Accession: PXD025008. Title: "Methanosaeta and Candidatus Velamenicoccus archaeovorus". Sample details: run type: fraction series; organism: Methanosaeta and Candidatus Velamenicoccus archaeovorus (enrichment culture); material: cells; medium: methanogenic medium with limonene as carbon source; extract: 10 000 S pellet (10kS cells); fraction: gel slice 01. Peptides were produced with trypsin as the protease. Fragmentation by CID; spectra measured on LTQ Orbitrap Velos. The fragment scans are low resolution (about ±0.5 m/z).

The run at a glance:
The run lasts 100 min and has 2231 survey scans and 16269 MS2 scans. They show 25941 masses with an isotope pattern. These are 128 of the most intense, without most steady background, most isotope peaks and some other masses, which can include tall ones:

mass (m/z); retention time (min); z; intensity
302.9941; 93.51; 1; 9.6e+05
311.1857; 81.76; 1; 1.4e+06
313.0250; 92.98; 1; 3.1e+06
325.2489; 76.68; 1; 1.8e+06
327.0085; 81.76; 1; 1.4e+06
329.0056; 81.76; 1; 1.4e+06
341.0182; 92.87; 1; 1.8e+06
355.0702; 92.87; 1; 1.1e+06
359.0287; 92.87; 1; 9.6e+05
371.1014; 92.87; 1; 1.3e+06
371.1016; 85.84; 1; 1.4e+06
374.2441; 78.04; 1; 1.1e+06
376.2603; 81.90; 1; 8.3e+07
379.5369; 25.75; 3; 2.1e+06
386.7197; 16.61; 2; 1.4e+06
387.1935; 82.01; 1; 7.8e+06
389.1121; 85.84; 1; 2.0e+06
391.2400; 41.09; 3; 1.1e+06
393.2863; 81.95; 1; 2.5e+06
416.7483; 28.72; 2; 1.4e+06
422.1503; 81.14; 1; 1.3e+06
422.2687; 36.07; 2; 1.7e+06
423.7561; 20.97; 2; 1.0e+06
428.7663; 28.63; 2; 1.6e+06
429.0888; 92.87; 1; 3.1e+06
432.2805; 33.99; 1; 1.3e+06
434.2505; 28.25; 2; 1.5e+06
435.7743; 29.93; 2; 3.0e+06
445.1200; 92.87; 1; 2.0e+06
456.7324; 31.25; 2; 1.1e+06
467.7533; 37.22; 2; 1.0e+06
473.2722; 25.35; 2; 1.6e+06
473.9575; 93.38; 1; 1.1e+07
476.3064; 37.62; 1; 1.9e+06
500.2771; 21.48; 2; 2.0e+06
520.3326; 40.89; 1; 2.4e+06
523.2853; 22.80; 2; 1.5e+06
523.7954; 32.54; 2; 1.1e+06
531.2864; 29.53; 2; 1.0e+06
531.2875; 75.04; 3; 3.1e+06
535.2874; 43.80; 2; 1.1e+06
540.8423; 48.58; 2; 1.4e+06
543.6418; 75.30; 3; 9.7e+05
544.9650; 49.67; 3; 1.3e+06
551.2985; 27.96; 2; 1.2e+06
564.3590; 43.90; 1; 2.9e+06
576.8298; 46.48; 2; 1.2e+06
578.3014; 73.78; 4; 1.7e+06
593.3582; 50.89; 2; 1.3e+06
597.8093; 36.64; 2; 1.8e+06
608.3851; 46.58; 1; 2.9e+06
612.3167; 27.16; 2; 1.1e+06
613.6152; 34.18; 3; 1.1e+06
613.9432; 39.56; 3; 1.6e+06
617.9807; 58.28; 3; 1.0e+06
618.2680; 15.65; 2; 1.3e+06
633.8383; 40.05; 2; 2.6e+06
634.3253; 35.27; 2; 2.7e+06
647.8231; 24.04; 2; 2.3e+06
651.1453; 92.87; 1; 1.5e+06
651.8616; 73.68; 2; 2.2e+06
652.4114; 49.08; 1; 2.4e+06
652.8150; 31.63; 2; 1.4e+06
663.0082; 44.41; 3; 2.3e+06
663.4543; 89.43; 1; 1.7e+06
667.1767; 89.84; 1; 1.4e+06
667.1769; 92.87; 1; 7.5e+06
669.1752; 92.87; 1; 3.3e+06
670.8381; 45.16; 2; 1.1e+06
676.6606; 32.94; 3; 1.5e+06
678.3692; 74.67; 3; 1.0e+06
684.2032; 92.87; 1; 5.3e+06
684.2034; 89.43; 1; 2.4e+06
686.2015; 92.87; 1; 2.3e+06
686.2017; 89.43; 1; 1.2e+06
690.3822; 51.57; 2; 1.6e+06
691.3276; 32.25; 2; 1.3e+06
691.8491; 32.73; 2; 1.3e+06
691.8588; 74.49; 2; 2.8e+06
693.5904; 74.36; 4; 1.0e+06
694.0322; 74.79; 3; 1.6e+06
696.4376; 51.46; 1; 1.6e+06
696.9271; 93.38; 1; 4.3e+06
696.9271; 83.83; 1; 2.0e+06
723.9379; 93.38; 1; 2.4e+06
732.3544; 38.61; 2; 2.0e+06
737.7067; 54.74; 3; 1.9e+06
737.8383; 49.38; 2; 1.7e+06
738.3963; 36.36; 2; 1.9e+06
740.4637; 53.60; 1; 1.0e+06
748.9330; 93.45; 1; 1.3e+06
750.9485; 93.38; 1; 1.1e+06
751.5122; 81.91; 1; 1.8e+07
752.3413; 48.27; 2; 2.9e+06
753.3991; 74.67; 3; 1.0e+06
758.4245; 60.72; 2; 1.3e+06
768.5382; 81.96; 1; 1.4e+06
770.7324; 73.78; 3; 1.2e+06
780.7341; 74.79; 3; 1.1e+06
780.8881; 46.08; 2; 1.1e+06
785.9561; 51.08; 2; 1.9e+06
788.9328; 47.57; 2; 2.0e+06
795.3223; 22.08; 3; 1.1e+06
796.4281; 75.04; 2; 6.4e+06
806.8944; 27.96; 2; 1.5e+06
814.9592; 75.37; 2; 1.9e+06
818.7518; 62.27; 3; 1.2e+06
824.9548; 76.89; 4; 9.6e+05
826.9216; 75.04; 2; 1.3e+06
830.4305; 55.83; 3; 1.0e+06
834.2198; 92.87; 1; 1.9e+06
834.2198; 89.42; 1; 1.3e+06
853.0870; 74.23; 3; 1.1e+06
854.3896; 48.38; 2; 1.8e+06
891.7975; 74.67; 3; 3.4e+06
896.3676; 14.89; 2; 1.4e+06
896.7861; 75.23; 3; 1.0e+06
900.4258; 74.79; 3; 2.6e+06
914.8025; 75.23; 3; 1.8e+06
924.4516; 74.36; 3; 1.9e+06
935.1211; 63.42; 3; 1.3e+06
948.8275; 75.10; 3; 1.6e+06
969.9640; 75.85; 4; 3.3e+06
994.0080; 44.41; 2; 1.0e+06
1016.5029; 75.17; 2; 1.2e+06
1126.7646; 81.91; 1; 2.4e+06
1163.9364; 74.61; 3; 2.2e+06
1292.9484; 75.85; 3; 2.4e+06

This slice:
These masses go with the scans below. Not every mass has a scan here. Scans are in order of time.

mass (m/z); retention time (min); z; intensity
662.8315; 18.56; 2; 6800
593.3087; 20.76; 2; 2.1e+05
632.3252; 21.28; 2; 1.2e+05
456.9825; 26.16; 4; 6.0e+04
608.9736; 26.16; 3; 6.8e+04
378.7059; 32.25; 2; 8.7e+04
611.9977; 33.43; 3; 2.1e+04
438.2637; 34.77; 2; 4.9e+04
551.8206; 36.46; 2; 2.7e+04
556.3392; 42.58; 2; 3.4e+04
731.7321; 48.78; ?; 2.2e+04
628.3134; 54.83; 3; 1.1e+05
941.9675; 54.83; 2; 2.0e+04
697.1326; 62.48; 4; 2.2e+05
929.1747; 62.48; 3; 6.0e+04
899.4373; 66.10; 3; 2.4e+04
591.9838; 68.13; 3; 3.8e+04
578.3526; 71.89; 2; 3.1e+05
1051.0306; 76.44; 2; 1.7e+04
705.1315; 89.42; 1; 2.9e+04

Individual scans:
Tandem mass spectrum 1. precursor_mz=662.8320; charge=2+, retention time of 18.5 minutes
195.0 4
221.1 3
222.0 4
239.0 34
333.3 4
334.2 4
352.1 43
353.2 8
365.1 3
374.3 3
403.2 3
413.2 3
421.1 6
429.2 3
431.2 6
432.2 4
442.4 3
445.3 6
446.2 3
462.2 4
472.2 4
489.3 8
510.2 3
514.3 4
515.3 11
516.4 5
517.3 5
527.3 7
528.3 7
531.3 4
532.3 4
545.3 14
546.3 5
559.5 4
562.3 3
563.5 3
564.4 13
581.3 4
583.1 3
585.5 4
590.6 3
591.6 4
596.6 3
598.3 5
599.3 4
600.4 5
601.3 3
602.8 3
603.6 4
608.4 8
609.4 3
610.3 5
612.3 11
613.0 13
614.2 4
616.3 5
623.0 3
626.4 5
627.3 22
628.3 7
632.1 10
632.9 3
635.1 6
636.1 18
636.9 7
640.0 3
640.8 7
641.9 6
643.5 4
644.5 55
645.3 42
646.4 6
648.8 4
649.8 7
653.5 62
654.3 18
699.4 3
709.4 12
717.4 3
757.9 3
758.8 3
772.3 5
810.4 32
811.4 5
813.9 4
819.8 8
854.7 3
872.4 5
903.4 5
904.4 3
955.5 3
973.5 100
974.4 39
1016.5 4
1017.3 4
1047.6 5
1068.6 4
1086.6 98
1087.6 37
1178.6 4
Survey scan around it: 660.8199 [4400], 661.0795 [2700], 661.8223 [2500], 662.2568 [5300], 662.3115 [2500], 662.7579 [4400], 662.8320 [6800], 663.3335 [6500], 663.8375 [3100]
What each peak is: 608.4: y6, 709.4: y7 +T, 810.4: y8 +T, 973.5: y9 +Y, 1086.6: y10 +I, 612.3: y11++ +H, 239.0: b2 +TH, 352.1: b3 +I, 515.3: b4 +Y, 616.3: b5 +T, 717.4: b6 +T, 1047.6: b10, 1178.6: b11 +M, 955.5: y9-H2O, 1068.6: y10-H2O, 221.1: b2-H2O, 334.2: b3-H2O, 598.3: b5-H2O, 699.4: b6-H2O, 653.5: p-H2O++, 353.2: b3 13C, 609.4: y6 13C, 811.4: y8 13C, 974.4: y9 13C, 1087.6: y10 13C
Putative peptide: THIYTTTTGAMK
ID confidence: 99%

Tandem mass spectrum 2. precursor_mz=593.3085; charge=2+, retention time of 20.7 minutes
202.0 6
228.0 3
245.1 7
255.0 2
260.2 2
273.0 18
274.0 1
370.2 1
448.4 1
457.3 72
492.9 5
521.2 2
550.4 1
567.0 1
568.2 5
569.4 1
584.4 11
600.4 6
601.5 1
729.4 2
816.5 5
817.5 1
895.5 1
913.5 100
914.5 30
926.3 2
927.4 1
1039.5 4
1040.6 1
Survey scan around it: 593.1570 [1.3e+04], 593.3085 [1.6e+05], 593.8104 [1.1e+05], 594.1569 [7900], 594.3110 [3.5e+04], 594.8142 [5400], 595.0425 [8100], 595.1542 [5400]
What each peak is: 260.2: y2 +IK, 600.4: y6, 729.4: y7 +E, 816.5: y8 +S, 913.5: y9 +P, 457.3: y9++, 492.9: y10++ +A, 521.2: y11++ +G, 202.0: b3 +SGG, 273.0: b4 +A, 370.2: b5 +P, 926.3: b11, 1039.5: b12 +I, 895.5: y9-H2O, 255.0: b4-H2O, 568.2: b7-H2O, 245.1: a4, 584.4: p-H2O++, 569.4: b7-H2O 13C, 601.5: y6 13C, 817.5: y8 13C, 914.5: y9 13C, 927.4: b11 13C, 1040.6: b12 13C
Putative peptide: SGGAPSEPTAAIK
ID confidence: 99%

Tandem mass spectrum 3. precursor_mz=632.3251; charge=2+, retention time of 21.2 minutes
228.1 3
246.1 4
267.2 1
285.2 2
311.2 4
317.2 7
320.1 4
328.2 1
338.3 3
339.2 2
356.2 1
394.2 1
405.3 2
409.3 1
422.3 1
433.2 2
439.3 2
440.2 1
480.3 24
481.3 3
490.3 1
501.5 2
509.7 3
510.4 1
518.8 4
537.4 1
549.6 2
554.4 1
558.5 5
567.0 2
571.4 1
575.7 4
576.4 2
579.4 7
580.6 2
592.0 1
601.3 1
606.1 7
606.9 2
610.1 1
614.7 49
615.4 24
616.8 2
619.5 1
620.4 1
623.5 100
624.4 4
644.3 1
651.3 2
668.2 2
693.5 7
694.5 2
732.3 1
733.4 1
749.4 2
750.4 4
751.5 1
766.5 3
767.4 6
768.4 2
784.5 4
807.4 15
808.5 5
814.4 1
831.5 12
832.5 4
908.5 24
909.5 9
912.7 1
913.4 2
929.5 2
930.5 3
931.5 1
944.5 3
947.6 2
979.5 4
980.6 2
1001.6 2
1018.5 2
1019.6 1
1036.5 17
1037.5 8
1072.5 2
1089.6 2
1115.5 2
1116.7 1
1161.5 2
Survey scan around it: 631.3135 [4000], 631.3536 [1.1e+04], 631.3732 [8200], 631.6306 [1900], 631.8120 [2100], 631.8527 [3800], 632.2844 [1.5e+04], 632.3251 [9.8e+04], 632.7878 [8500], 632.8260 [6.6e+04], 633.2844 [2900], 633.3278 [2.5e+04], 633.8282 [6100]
What each peak is: no assignments
Putative peptide: no confident match

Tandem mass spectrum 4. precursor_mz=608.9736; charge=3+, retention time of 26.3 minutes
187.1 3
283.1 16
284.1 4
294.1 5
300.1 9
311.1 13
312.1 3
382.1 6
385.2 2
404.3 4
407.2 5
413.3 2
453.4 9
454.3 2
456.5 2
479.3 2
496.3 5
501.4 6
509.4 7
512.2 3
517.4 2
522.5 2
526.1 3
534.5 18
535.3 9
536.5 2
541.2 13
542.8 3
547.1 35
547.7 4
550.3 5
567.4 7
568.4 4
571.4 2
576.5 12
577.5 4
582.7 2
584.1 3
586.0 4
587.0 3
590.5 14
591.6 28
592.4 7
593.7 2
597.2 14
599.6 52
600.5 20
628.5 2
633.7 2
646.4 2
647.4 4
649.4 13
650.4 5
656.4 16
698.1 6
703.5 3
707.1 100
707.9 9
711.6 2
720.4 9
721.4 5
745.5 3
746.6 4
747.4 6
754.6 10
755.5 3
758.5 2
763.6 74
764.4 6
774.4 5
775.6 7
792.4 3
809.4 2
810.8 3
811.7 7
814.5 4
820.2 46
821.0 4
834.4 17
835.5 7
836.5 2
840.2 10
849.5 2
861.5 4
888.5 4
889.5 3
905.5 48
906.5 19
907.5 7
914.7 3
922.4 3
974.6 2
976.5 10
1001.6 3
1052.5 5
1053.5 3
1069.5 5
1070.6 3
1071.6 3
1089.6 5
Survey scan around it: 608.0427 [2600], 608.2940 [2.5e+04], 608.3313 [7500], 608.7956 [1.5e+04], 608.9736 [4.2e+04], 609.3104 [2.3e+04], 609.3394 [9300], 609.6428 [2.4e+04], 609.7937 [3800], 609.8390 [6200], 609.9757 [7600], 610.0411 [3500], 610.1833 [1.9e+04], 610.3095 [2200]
What each peak is: 404.3: y3 +QEK, 774.4: y6 +QEL, 534.5: y8++ +RH, 591.6: y9++ +D, 656.4: y10++ +E, 707.1: y11++ +T, 763.6: y12++ +L, 820.2: y13++ +L, 547.1: y13+++, 187.1: b2 +GE, 300.1: b3 +L, 413.3: b4 +L, 758.5: b7 +TED, 590.5: b10++ +RHQ, 840.2: b14++, 754.6: y12-H2O++
Putative peptide: GELLTEDRHQELQEK
ID confidence: 99%

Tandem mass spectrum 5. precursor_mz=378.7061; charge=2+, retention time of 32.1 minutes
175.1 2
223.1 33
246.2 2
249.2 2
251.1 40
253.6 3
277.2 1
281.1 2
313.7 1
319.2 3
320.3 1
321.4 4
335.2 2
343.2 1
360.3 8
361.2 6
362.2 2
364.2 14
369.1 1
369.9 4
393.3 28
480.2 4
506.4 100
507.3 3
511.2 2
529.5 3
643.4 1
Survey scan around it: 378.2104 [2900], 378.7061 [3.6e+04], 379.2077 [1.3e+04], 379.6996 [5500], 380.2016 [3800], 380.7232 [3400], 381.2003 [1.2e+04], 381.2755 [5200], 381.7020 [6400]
What each peak is: no assignments
Putative peptide: unknown

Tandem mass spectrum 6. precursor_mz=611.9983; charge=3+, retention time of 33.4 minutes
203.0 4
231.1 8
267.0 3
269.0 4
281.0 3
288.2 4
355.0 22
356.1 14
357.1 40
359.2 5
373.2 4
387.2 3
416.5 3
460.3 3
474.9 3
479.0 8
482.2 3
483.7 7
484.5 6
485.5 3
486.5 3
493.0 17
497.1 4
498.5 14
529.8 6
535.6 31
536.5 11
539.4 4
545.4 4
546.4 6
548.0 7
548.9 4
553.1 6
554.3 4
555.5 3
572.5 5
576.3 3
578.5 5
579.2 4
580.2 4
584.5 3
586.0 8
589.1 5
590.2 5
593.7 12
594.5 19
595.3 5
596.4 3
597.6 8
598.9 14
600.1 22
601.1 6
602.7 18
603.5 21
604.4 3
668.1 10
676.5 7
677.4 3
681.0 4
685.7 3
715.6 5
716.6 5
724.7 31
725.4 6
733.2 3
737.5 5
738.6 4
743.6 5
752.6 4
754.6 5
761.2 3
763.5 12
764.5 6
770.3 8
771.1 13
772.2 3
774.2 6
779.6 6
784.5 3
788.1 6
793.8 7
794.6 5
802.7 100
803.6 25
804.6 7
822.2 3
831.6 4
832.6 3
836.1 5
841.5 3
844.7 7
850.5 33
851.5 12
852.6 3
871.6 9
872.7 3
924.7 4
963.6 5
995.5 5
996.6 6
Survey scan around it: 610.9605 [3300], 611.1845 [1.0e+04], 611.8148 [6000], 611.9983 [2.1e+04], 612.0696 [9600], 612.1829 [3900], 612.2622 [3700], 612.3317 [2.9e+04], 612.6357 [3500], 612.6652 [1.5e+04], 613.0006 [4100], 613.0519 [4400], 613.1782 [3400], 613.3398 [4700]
What each peak is: 460.3: y4, 676.5: y6 +SE, 763.5: y7 +S, 850.5: y8 +S, 963.6: y9 +I, 668.1: y12++ +KDK, 724.7: y13++ +L, 802.7: y15++ +GV, 535.6: y15+++, 288.2: b3 +TEG, 871.6: b8, 493.0: b9++ +I, 677.4: y6 13C, 764.5: y7 13C, 851.5: y8 13C, 872.7: b8 13C
Putative peptide: TEGVLKDKISSSEEAIK
ID confidence: 99%

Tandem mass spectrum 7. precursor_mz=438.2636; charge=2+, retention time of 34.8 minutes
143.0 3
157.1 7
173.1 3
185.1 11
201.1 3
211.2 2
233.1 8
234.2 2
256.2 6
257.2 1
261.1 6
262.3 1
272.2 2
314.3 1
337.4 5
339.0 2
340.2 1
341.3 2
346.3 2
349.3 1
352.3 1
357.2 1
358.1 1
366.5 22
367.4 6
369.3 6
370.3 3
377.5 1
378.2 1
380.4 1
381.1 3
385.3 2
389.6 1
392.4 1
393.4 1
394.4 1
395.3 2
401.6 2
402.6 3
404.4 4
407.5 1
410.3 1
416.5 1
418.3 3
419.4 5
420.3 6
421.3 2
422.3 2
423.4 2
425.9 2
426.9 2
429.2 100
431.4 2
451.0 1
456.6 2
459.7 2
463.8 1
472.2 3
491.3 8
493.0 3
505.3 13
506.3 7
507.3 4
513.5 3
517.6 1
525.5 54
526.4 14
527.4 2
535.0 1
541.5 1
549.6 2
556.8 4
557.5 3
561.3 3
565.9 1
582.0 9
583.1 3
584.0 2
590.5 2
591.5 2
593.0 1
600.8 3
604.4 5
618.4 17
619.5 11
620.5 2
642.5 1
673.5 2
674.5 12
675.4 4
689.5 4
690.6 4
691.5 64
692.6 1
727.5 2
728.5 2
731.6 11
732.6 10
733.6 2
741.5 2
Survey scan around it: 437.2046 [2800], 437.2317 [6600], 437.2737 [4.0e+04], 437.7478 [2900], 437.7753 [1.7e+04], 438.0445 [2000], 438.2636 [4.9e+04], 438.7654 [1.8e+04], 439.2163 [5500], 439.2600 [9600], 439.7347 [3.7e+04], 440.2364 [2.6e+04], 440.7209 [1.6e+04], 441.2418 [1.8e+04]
What each peak is: 404.4: y4, 491.3: y5 +S, 604.4: y6 +L, 691.5: y7 +S, 185.1: b2 +AL, 272.2: b3 +S, 385.3: b4 +L, 472.2: b5 +S, 674.5: y7-NH3, 157.1: a2, 429.2: p-H2O++, 675.4: y7-NH3 13C, 692.6: y7 13C
Putative peptide: ALSLSGISK
ID confidence: 98%

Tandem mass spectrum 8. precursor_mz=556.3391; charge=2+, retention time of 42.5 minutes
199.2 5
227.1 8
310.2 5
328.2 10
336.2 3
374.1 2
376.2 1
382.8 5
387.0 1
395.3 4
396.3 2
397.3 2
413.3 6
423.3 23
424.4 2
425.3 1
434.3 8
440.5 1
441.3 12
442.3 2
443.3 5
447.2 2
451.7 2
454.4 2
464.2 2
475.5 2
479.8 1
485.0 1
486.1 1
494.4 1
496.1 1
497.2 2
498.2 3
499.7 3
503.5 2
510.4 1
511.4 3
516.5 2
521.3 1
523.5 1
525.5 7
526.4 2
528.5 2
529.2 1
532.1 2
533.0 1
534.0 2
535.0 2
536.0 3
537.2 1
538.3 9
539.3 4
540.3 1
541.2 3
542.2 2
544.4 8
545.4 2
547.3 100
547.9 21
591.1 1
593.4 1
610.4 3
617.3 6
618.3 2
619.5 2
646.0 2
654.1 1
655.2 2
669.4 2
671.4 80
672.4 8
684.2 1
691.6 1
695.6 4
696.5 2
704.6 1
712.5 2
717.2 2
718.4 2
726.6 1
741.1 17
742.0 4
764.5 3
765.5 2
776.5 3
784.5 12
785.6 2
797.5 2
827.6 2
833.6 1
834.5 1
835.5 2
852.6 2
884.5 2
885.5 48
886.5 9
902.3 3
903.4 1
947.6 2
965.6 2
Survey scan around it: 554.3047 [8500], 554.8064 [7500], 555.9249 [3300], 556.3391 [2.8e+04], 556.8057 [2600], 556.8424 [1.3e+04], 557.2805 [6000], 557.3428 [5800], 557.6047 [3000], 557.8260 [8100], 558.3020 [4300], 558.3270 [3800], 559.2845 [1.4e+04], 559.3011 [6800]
What each peak is: 671.4: y6, 336.2: y6++, 784.5: y7 +L, 885.5: y8 +T, 443.3: y8++, 227.1: b2 +LL, 328.2: b3 +T, 441.3: b4 +L, 538.3: b5 +P, 310.2: b3-H2O, 423.3: b4-H2O, 199.2: a2, 413.3: a4, 547.3: p-H2O++, 424.4: b4-H2O 13C, 442.3: b4 13C, 539.3: b5 13C, 672.4: y6 13C, 785.6: y7 13C, 886.5: y8 13C
Putative peptide: LLTLPAEVQK
ID confidence: 98%

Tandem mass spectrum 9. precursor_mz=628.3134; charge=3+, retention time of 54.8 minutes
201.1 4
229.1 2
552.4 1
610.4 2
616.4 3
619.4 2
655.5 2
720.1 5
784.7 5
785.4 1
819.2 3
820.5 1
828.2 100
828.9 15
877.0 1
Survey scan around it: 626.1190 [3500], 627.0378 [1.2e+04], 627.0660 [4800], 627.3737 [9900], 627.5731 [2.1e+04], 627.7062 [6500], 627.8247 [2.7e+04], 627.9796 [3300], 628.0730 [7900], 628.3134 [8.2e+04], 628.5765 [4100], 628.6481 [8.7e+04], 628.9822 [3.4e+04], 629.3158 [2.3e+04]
What each peak is: 720.1: y12++, 784.7: y13++ +E, 828.2: y14++ +S, 229.1: b2 +DI, 819.2: y14-H2O++, 201.1: a2
Putative peptide: DISEEEYNLVDSTIKK
ID confidence: 90%

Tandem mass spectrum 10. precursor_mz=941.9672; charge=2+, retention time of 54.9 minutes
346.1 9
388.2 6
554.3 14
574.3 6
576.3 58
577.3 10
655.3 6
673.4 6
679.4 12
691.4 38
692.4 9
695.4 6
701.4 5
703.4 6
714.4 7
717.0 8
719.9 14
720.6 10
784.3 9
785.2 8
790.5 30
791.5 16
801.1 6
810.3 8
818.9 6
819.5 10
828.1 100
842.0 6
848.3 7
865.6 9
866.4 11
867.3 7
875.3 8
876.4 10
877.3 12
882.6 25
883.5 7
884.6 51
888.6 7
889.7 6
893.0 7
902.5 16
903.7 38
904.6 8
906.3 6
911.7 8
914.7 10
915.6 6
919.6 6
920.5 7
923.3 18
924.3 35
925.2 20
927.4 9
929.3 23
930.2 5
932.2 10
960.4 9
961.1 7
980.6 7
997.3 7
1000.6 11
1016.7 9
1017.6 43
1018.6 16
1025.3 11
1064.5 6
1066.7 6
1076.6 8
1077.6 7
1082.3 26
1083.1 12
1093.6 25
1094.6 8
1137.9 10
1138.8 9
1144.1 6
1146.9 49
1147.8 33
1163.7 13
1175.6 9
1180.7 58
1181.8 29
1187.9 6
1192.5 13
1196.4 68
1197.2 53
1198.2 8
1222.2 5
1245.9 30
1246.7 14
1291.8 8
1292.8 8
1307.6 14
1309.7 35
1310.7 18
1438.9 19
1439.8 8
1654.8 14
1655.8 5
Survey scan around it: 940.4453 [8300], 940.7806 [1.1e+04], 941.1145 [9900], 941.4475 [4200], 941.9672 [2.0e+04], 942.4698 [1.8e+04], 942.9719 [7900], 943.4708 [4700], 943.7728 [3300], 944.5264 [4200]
The same neutral mass as scan 9, in a different charge state and at about the same time. The peaks in common include that scan's y12++, y13++ and y14++.
What each peak is: 388.2: y3 +IKK, 576.3: y5 +ST, 691.4: y6 +D, 790.5: y7 +V, 903.7: y8 +L, 1017.6: y9 +N, 1180.7: y10 +Y, 1309.7: y11 +E, 655.3: y11++, 719.9: y12++ +E, 784.3: y13++ +E, 1654.8: y14 +S, 828.1: y14++, 884.6: y15++ +I, 574.3: b5, 703.4: b6 +E, 866.4: b7 +Y, 1093.6: b9 +NL, 1192.5: b10 +V, 1307.6: b11 +D, 673.4: y6-H2O, 1000.6: y9-NH3, 848.3: b7-H2O, 1175.6: b10-NH3, 577.3: y5 13C, 692.4: y6 13C, 791.5: y7 13C, 867.3: b7 13C, 904.6: y8 13C, 1018.6: y9 13C, 1094.6: b9 13C, 1181.8: y10 13C, 1310.7: y11 13C, 1655.8: y14 13C
Putative peptide: DISEEEYNLVDSTIKK
ID confidence: 99%

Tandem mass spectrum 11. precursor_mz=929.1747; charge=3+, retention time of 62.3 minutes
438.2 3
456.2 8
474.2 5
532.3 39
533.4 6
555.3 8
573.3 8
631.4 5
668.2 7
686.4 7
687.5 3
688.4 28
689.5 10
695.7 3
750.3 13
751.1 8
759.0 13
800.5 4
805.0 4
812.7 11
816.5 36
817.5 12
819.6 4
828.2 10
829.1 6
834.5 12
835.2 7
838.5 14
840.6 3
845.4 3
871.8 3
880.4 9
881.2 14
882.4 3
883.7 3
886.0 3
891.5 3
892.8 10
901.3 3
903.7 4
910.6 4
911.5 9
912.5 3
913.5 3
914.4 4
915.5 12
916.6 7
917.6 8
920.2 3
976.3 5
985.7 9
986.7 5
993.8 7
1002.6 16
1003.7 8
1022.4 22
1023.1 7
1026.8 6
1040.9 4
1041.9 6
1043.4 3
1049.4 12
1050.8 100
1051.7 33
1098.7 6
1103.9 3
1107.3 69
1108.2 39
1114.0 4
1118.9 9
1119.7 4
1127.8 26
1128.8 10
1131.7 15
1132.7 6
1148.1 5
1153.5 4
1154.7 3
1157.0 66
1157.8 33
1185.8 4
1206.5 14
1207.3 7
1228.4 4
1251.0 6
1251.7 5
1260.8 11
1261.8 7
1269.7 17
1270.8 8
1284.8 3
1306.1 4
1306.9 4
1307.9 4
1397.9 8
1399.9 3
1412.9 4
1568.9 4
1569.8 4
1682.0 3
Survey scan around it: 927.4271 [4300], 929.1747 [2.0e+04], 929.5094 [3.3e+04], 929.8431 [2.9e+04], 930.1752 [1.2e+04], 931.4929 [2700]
What each peak is: 532.3: y4, 688.4: y6 +GV, 816.5: y7 +Q, 915.5: y8 +V, 1002.6: y9 +S, 1131.7: y10 +E, 1260.8: y11 +E, 759.0: y13++ +QK, 880.4: y15++ +KD, 993.8: y17++ +LI, 1022.4: y18++ +G, 1050.8: y19++ +G, 1107.3: y20++ +I, 1157.0: y21++ +V, 1206.5: y22++ +V, 838.5: y23+++ +T, 474.2: b5, 573.3: b6 +V, 686.4: b7 +I, 800.5: b9 +GG, 913.5: b10 +L, 1269.7: b13 +IKD, 1397.9: b14 +Q, 828.2: b16++ +KE, 892.8: b17++ +E, 985.7: b19++ +SV, 1049.4: b20++ +Q, 1127.8: b22++ +GV, 456.2: b5-H2O, 555.3: b6-H2O, 1251.7: b13-H2O, 1118.9: b22-H2O++, 533.4: y4 13C, 687.5: b7 13C, 689.5: y6 13C, 817.5: y7 13C, 916.6: y8 13C, 1003.7: y9 13C, 1132.7: y10 13C, 1261.8: y11 13C, 1270.8: b13 13C
Putative peptide: SGETVVIGGLIKDQKEESVQGVPFLR
ID confidence: 99%

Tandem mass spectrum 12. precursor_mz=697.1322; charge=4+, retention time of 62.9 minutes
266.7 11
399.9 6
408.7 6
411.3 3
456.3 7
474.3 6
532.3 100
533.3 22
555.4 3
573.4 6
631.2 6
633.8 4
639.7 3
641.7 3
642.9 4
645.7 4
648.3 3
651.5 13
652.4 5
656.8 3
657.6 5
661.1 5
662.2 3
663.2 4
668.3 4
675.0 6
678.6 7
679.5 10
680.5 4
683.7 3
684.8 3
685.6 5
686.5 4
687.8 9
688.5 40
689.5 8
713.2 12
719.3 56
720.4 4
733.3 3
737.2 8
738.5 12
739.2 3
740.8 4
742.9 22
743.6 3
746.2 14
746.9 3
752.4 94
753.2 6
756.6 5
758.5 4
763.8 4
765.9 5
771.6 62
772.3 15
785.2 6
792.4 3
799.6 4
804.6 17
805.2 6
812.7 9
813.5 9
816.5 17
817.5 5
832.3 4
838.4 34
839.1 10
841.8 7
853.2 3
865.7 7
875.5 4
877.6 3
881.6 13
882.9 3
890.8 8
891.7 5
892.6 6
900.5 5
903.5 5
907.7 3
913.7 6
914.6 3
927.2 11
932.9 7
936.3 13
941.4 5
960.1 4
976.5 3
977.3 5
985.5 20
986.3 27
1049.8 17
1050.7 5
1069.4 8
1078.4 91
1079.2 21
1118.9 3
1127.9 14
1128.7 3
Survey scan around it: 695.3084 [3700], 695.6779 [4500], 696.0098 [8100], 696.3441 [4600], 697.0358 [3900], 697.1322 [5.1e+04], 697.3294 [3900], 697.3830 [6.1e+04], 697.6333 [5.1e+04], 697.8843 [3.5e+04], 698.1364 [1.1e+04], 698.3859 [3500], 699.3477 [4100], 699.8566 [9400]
The same neutral mass as scan 11, at another charge. Shared peaks include that scan's b5, b6, b20++, b22++, y4, y6 and y23+++.
What each peak is: 532.3: y4, 266.7: y4++, 688.5: y6 +GV, 738.5: y20+++, 771.6: y21+++ +V, 804.6: y22+++ +V, 838.4: y23+++ +T, 474.3: b5, 573.4: b6 +V, 936.3: b18++, 1049.8: b20++ +VQ, 1078.4: b21++ +G, 719.3: b21+++, 1127.9: b22++ +V, 752.4: b22+++, 927.2: b18-H2O++, 816.5: y7 or y14++, 985.5: b19++ or y9-NH3, 533.3: y4 13C, 689.5: y6 13C
Putative peptide: SGETVVIGGLIKDQKEESVQGVPFLR
ID confidence: 99%

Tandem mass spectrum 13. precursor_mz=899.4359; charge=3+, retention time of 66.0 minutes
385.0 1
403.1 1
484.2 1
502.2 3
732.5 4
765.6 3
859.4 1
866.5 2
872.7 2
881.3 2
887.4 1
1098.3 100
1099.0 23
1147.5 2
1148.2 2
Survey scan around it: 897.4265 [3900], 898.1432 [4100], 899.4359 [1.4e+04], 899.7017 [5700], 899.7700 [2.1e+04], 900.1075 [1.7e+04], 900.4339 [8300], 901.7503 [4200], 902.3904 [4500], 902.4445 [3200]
What each peak is: 1098.3: y20++, 732.5: y20+++, 765.6: y21+++ +V, 502.2: b5
Putative peptide: SDSLVPANDPSVLFTSAGMNQFKDR
ID confidence: 60%

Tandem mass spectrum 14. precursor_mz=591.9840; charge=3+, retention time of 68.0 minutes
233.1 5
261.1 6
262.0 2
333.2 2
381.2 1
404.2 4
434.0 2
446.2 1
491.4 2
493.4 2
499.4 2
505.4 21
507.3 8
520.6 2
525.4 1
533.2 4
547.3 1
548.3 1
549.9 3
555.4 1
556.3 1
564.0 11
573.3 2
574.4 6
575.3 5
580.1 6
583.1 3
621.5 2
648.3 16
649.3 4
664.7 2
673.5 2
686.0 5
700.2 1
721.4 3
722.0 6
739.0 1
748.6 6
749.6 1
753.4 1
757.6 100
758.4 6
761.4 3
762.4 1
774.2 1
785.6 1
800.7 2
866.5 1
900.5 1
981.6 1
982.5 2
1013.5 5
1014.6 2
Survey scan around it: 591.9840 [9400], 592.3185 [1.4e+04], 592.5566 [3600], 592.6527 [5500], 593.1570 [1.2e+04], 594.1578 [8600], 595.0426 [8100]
What each peak is: 333.2: y3 +ASR, 404.2: y4 +A, 533.2: y5 +E, 648.3: y6 +D, 761.4: y7 +I, 757.6: y14++, 505.4: y14+++, 261.1: b2 +FL, 1013.5: b9, 507.3: b9++, 564.0: b10++ +I, 686.0: b12++ +DE, 721.4: b13++ +A, 800.7: b15++ +AS, 233.1: a2, 573.3: a5, 649.3: y6 13C, 762.4: y7 13C, 1014.6: b9 13C
Putative peptide: FLPDKAIDLIDEAASR
ID confidence: 99%

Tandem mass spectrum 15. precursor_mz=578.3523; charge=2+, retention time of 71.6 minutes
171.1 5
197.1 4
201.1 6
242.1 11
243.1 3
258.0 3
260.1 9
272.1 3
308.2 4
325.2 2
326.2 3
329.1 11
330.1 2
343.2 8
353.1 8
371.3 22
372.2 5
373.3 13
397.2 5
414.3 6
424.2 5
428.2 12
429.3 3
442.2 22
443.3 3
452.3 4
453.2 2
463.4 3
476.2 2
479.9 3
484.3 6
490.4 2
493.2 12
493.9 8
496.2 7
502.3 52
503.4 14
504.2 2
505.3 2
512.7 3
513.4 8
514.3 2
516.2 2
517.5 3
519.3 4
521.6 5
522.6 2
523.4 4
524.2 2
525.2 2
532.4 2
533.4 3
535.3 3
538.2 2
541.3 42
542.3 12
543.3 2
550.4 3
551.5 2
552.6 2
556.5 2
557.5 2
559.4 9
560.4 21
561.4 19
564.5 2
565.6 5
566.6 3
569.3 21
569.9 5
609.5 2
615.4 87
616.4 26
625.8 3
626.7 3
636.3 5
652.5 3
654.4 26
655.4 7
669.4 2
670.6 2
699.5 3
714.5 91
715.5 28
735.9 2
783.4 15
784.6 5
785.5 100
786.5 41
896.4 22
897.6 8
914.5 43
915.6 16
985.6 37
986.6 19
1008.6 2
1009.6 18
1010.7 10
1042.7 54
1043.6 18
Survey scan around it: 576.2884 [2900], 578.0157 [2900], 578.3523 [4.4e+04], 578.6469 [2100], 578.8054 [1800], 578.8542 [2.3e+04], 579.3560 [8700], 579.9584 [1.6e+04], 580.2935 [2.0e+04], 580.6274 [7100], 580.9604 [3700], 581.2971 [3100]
What each peak is: 260.1: y2 +LK, 373.3: y3 +L, 502.3: y4 +E, 615.4: y5 +L, 308.2: y5++, 714.5: y6 +V, 785.5: y7 +A, 914.5: y8 +E, 985.6: y9 +A, 1042.7: y10 +G, 171.1: b2 +IG, 242.1: b3 +A, 371.3: b4 +E, 442.2: b5 +A, 541.3: b6 +V, 654.4: b7 +L, 783.4: b8 +E, 896.4: b9 +L, 1009.6: b10 +L, 353.1: b4-H2O, 424.2: b5-H2O, 523.4: b6-H2O, 636.3: b7-H2O, 343.2: a4, 569.3: p-H2O++, 372.2: b4 13C, 443.3: b5 13C, 503.4: y4 13C, 542.3: b6 13C, 616.4: y5 13C, 655.4: b7 13C, 715.5: y6 13C, 784.6: b8 13C, 786.5: y7 13C, 915.6: y8 13C, 986.6: y9 13C, 1010.7: b10 13C, 1043.6: y10 13C
Putative peptide: IGAEAVLELLK
ID confidence: 99%

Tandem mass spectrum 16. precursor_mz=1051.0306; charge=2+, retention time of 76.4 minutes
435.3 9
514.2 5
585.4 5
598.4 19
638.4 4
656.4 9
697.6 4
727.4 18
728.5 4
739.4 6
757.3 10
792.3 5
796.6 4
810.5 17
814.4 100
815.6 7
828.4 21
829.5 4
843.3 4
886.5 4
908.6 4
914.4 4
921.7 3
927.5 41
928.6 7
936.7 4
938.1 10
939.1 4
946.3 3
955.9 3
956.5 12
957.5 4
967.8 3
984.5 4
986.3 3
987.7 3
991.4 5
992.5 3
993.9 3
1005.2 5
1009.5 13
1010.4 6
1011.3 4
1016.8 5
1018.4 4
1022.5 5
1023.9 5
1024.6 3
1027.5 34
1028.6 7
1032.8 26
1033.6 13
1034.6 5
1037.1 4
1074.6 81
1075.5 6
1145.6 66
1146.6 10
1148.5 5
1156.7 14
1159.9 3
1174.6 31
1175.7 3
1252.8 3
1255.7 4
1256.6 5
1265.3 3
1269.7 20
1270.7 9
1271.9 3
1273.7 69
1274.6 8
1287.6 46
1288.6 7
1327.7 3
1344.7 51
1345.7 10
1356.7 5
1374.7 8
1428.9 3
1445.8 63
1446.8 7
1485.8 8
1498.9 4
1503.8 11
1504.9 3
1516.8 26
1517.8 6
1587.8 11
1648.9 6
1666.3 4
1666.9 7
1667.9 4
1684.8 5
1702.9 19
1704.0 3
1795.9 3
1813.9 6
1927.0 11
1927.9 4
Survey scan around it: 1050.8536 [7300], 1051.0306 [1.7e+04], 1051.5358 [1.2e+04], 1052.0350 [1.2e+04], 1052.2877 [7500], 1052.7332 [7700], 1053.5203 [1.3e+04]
What each peak is: 435.3: y3 +FLR, 598.4: y4 +Y, 727.4: y5 +E, 814.4: y6 +S, 927.5: y7 +I, 1074.6: y8 +F, 1145.6: y9 +A, 1273.7: y10 +Q, 1344.7: y11 +A, 1445.8: y12 +T, 1516.8: y13 +A, 1587.8: y14 +A, 1702.9: y15 +D, 908.6: y16++ +I, 585.4: b6, 656.4: b7 +A, 757.3: b8 +T, 828.4: b9 +A, 956.5: b10 +Q, 1027.5: b11 +A, 1174.6: b12 +F, 1287.6: b13 +I, 1374.7: b14 +S, 1503.8: b15 +E, 1666.9: b16 +Y, 1813.9: b17 +F, 1927.0: b18 +L, 1255.7: y10-H2O, 1256.6: y10-NH3, 1327.7: y11-NH3, 1684.8: y15-H2O, 638.4: b7-H2O, 739.4: b8-H2O, 810.5: b9-H2O, 1009.5: b11-H2O, 1156.7: b12-H2O, 1269.7: b13-H2O, 1356.7: b14-H2O, 1485.8: b15-H2O, 1648.9: b16-H2O, 1795.9: b17-H2O, 728.5: y5 13C, 815.6: y6 13C, 829.5: b9 13C, 928.6: y7 13C, 957.5: b10 13C, 1028.6: b11 13C, 1075.5: y8 13C, 1146.6: y9 13C, 1175.7: b12 13C, 1274.6: y10 13C, 1288.6: b13 13C, 1345.7: y11 13C, 1446.8: y12 13C, 1504.9: b15 13C, 1517.8: y13 13C, 1667.9: b16 13C, 1704.0: y15 13C, 1927.9: b18 13C
Putative peptide: DLGIDAATAQAFISEYFLR
ID confidence: 99%

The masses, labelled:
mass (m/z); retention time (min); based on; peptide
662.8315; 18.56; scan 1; THIYTTTTGAMK
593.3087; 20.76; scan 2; SGGAPSEPTAAIK
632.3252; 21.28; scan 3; unknown
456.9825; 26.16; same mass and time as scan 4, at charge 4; GELLTEDRHQELQEK
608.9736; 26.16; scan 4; GELLTEDRHQELQEK
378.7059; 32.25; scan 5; unknown
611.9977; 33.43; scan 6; TEGVLKDKISSSEEAIK
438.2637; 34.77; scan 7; ALSLSGISK
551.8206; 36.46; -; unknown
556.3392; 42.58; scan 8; LLTLPAEVQK
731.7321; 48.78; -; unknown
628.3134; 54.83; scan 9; DISEEEYNLVDSTIKK
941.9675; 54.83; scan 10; DISEEEYNLVDSTIKK
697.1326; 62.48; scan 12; SGETVVIGGLIKDQKEESVQGVPFLR
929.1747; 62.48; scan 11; SGETVVIGGLIKDQKEESVQGVPFLR
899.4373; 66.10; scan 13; SDSLVPANDPSVLFTSAGMNQFKDR (uncertain)
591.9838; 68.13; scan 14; FLPDKAIDLIDEAASR
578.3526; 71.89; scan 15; IGAEAVLELLK
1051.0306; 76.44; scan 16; DLGIDAATAQAFISEYFLR
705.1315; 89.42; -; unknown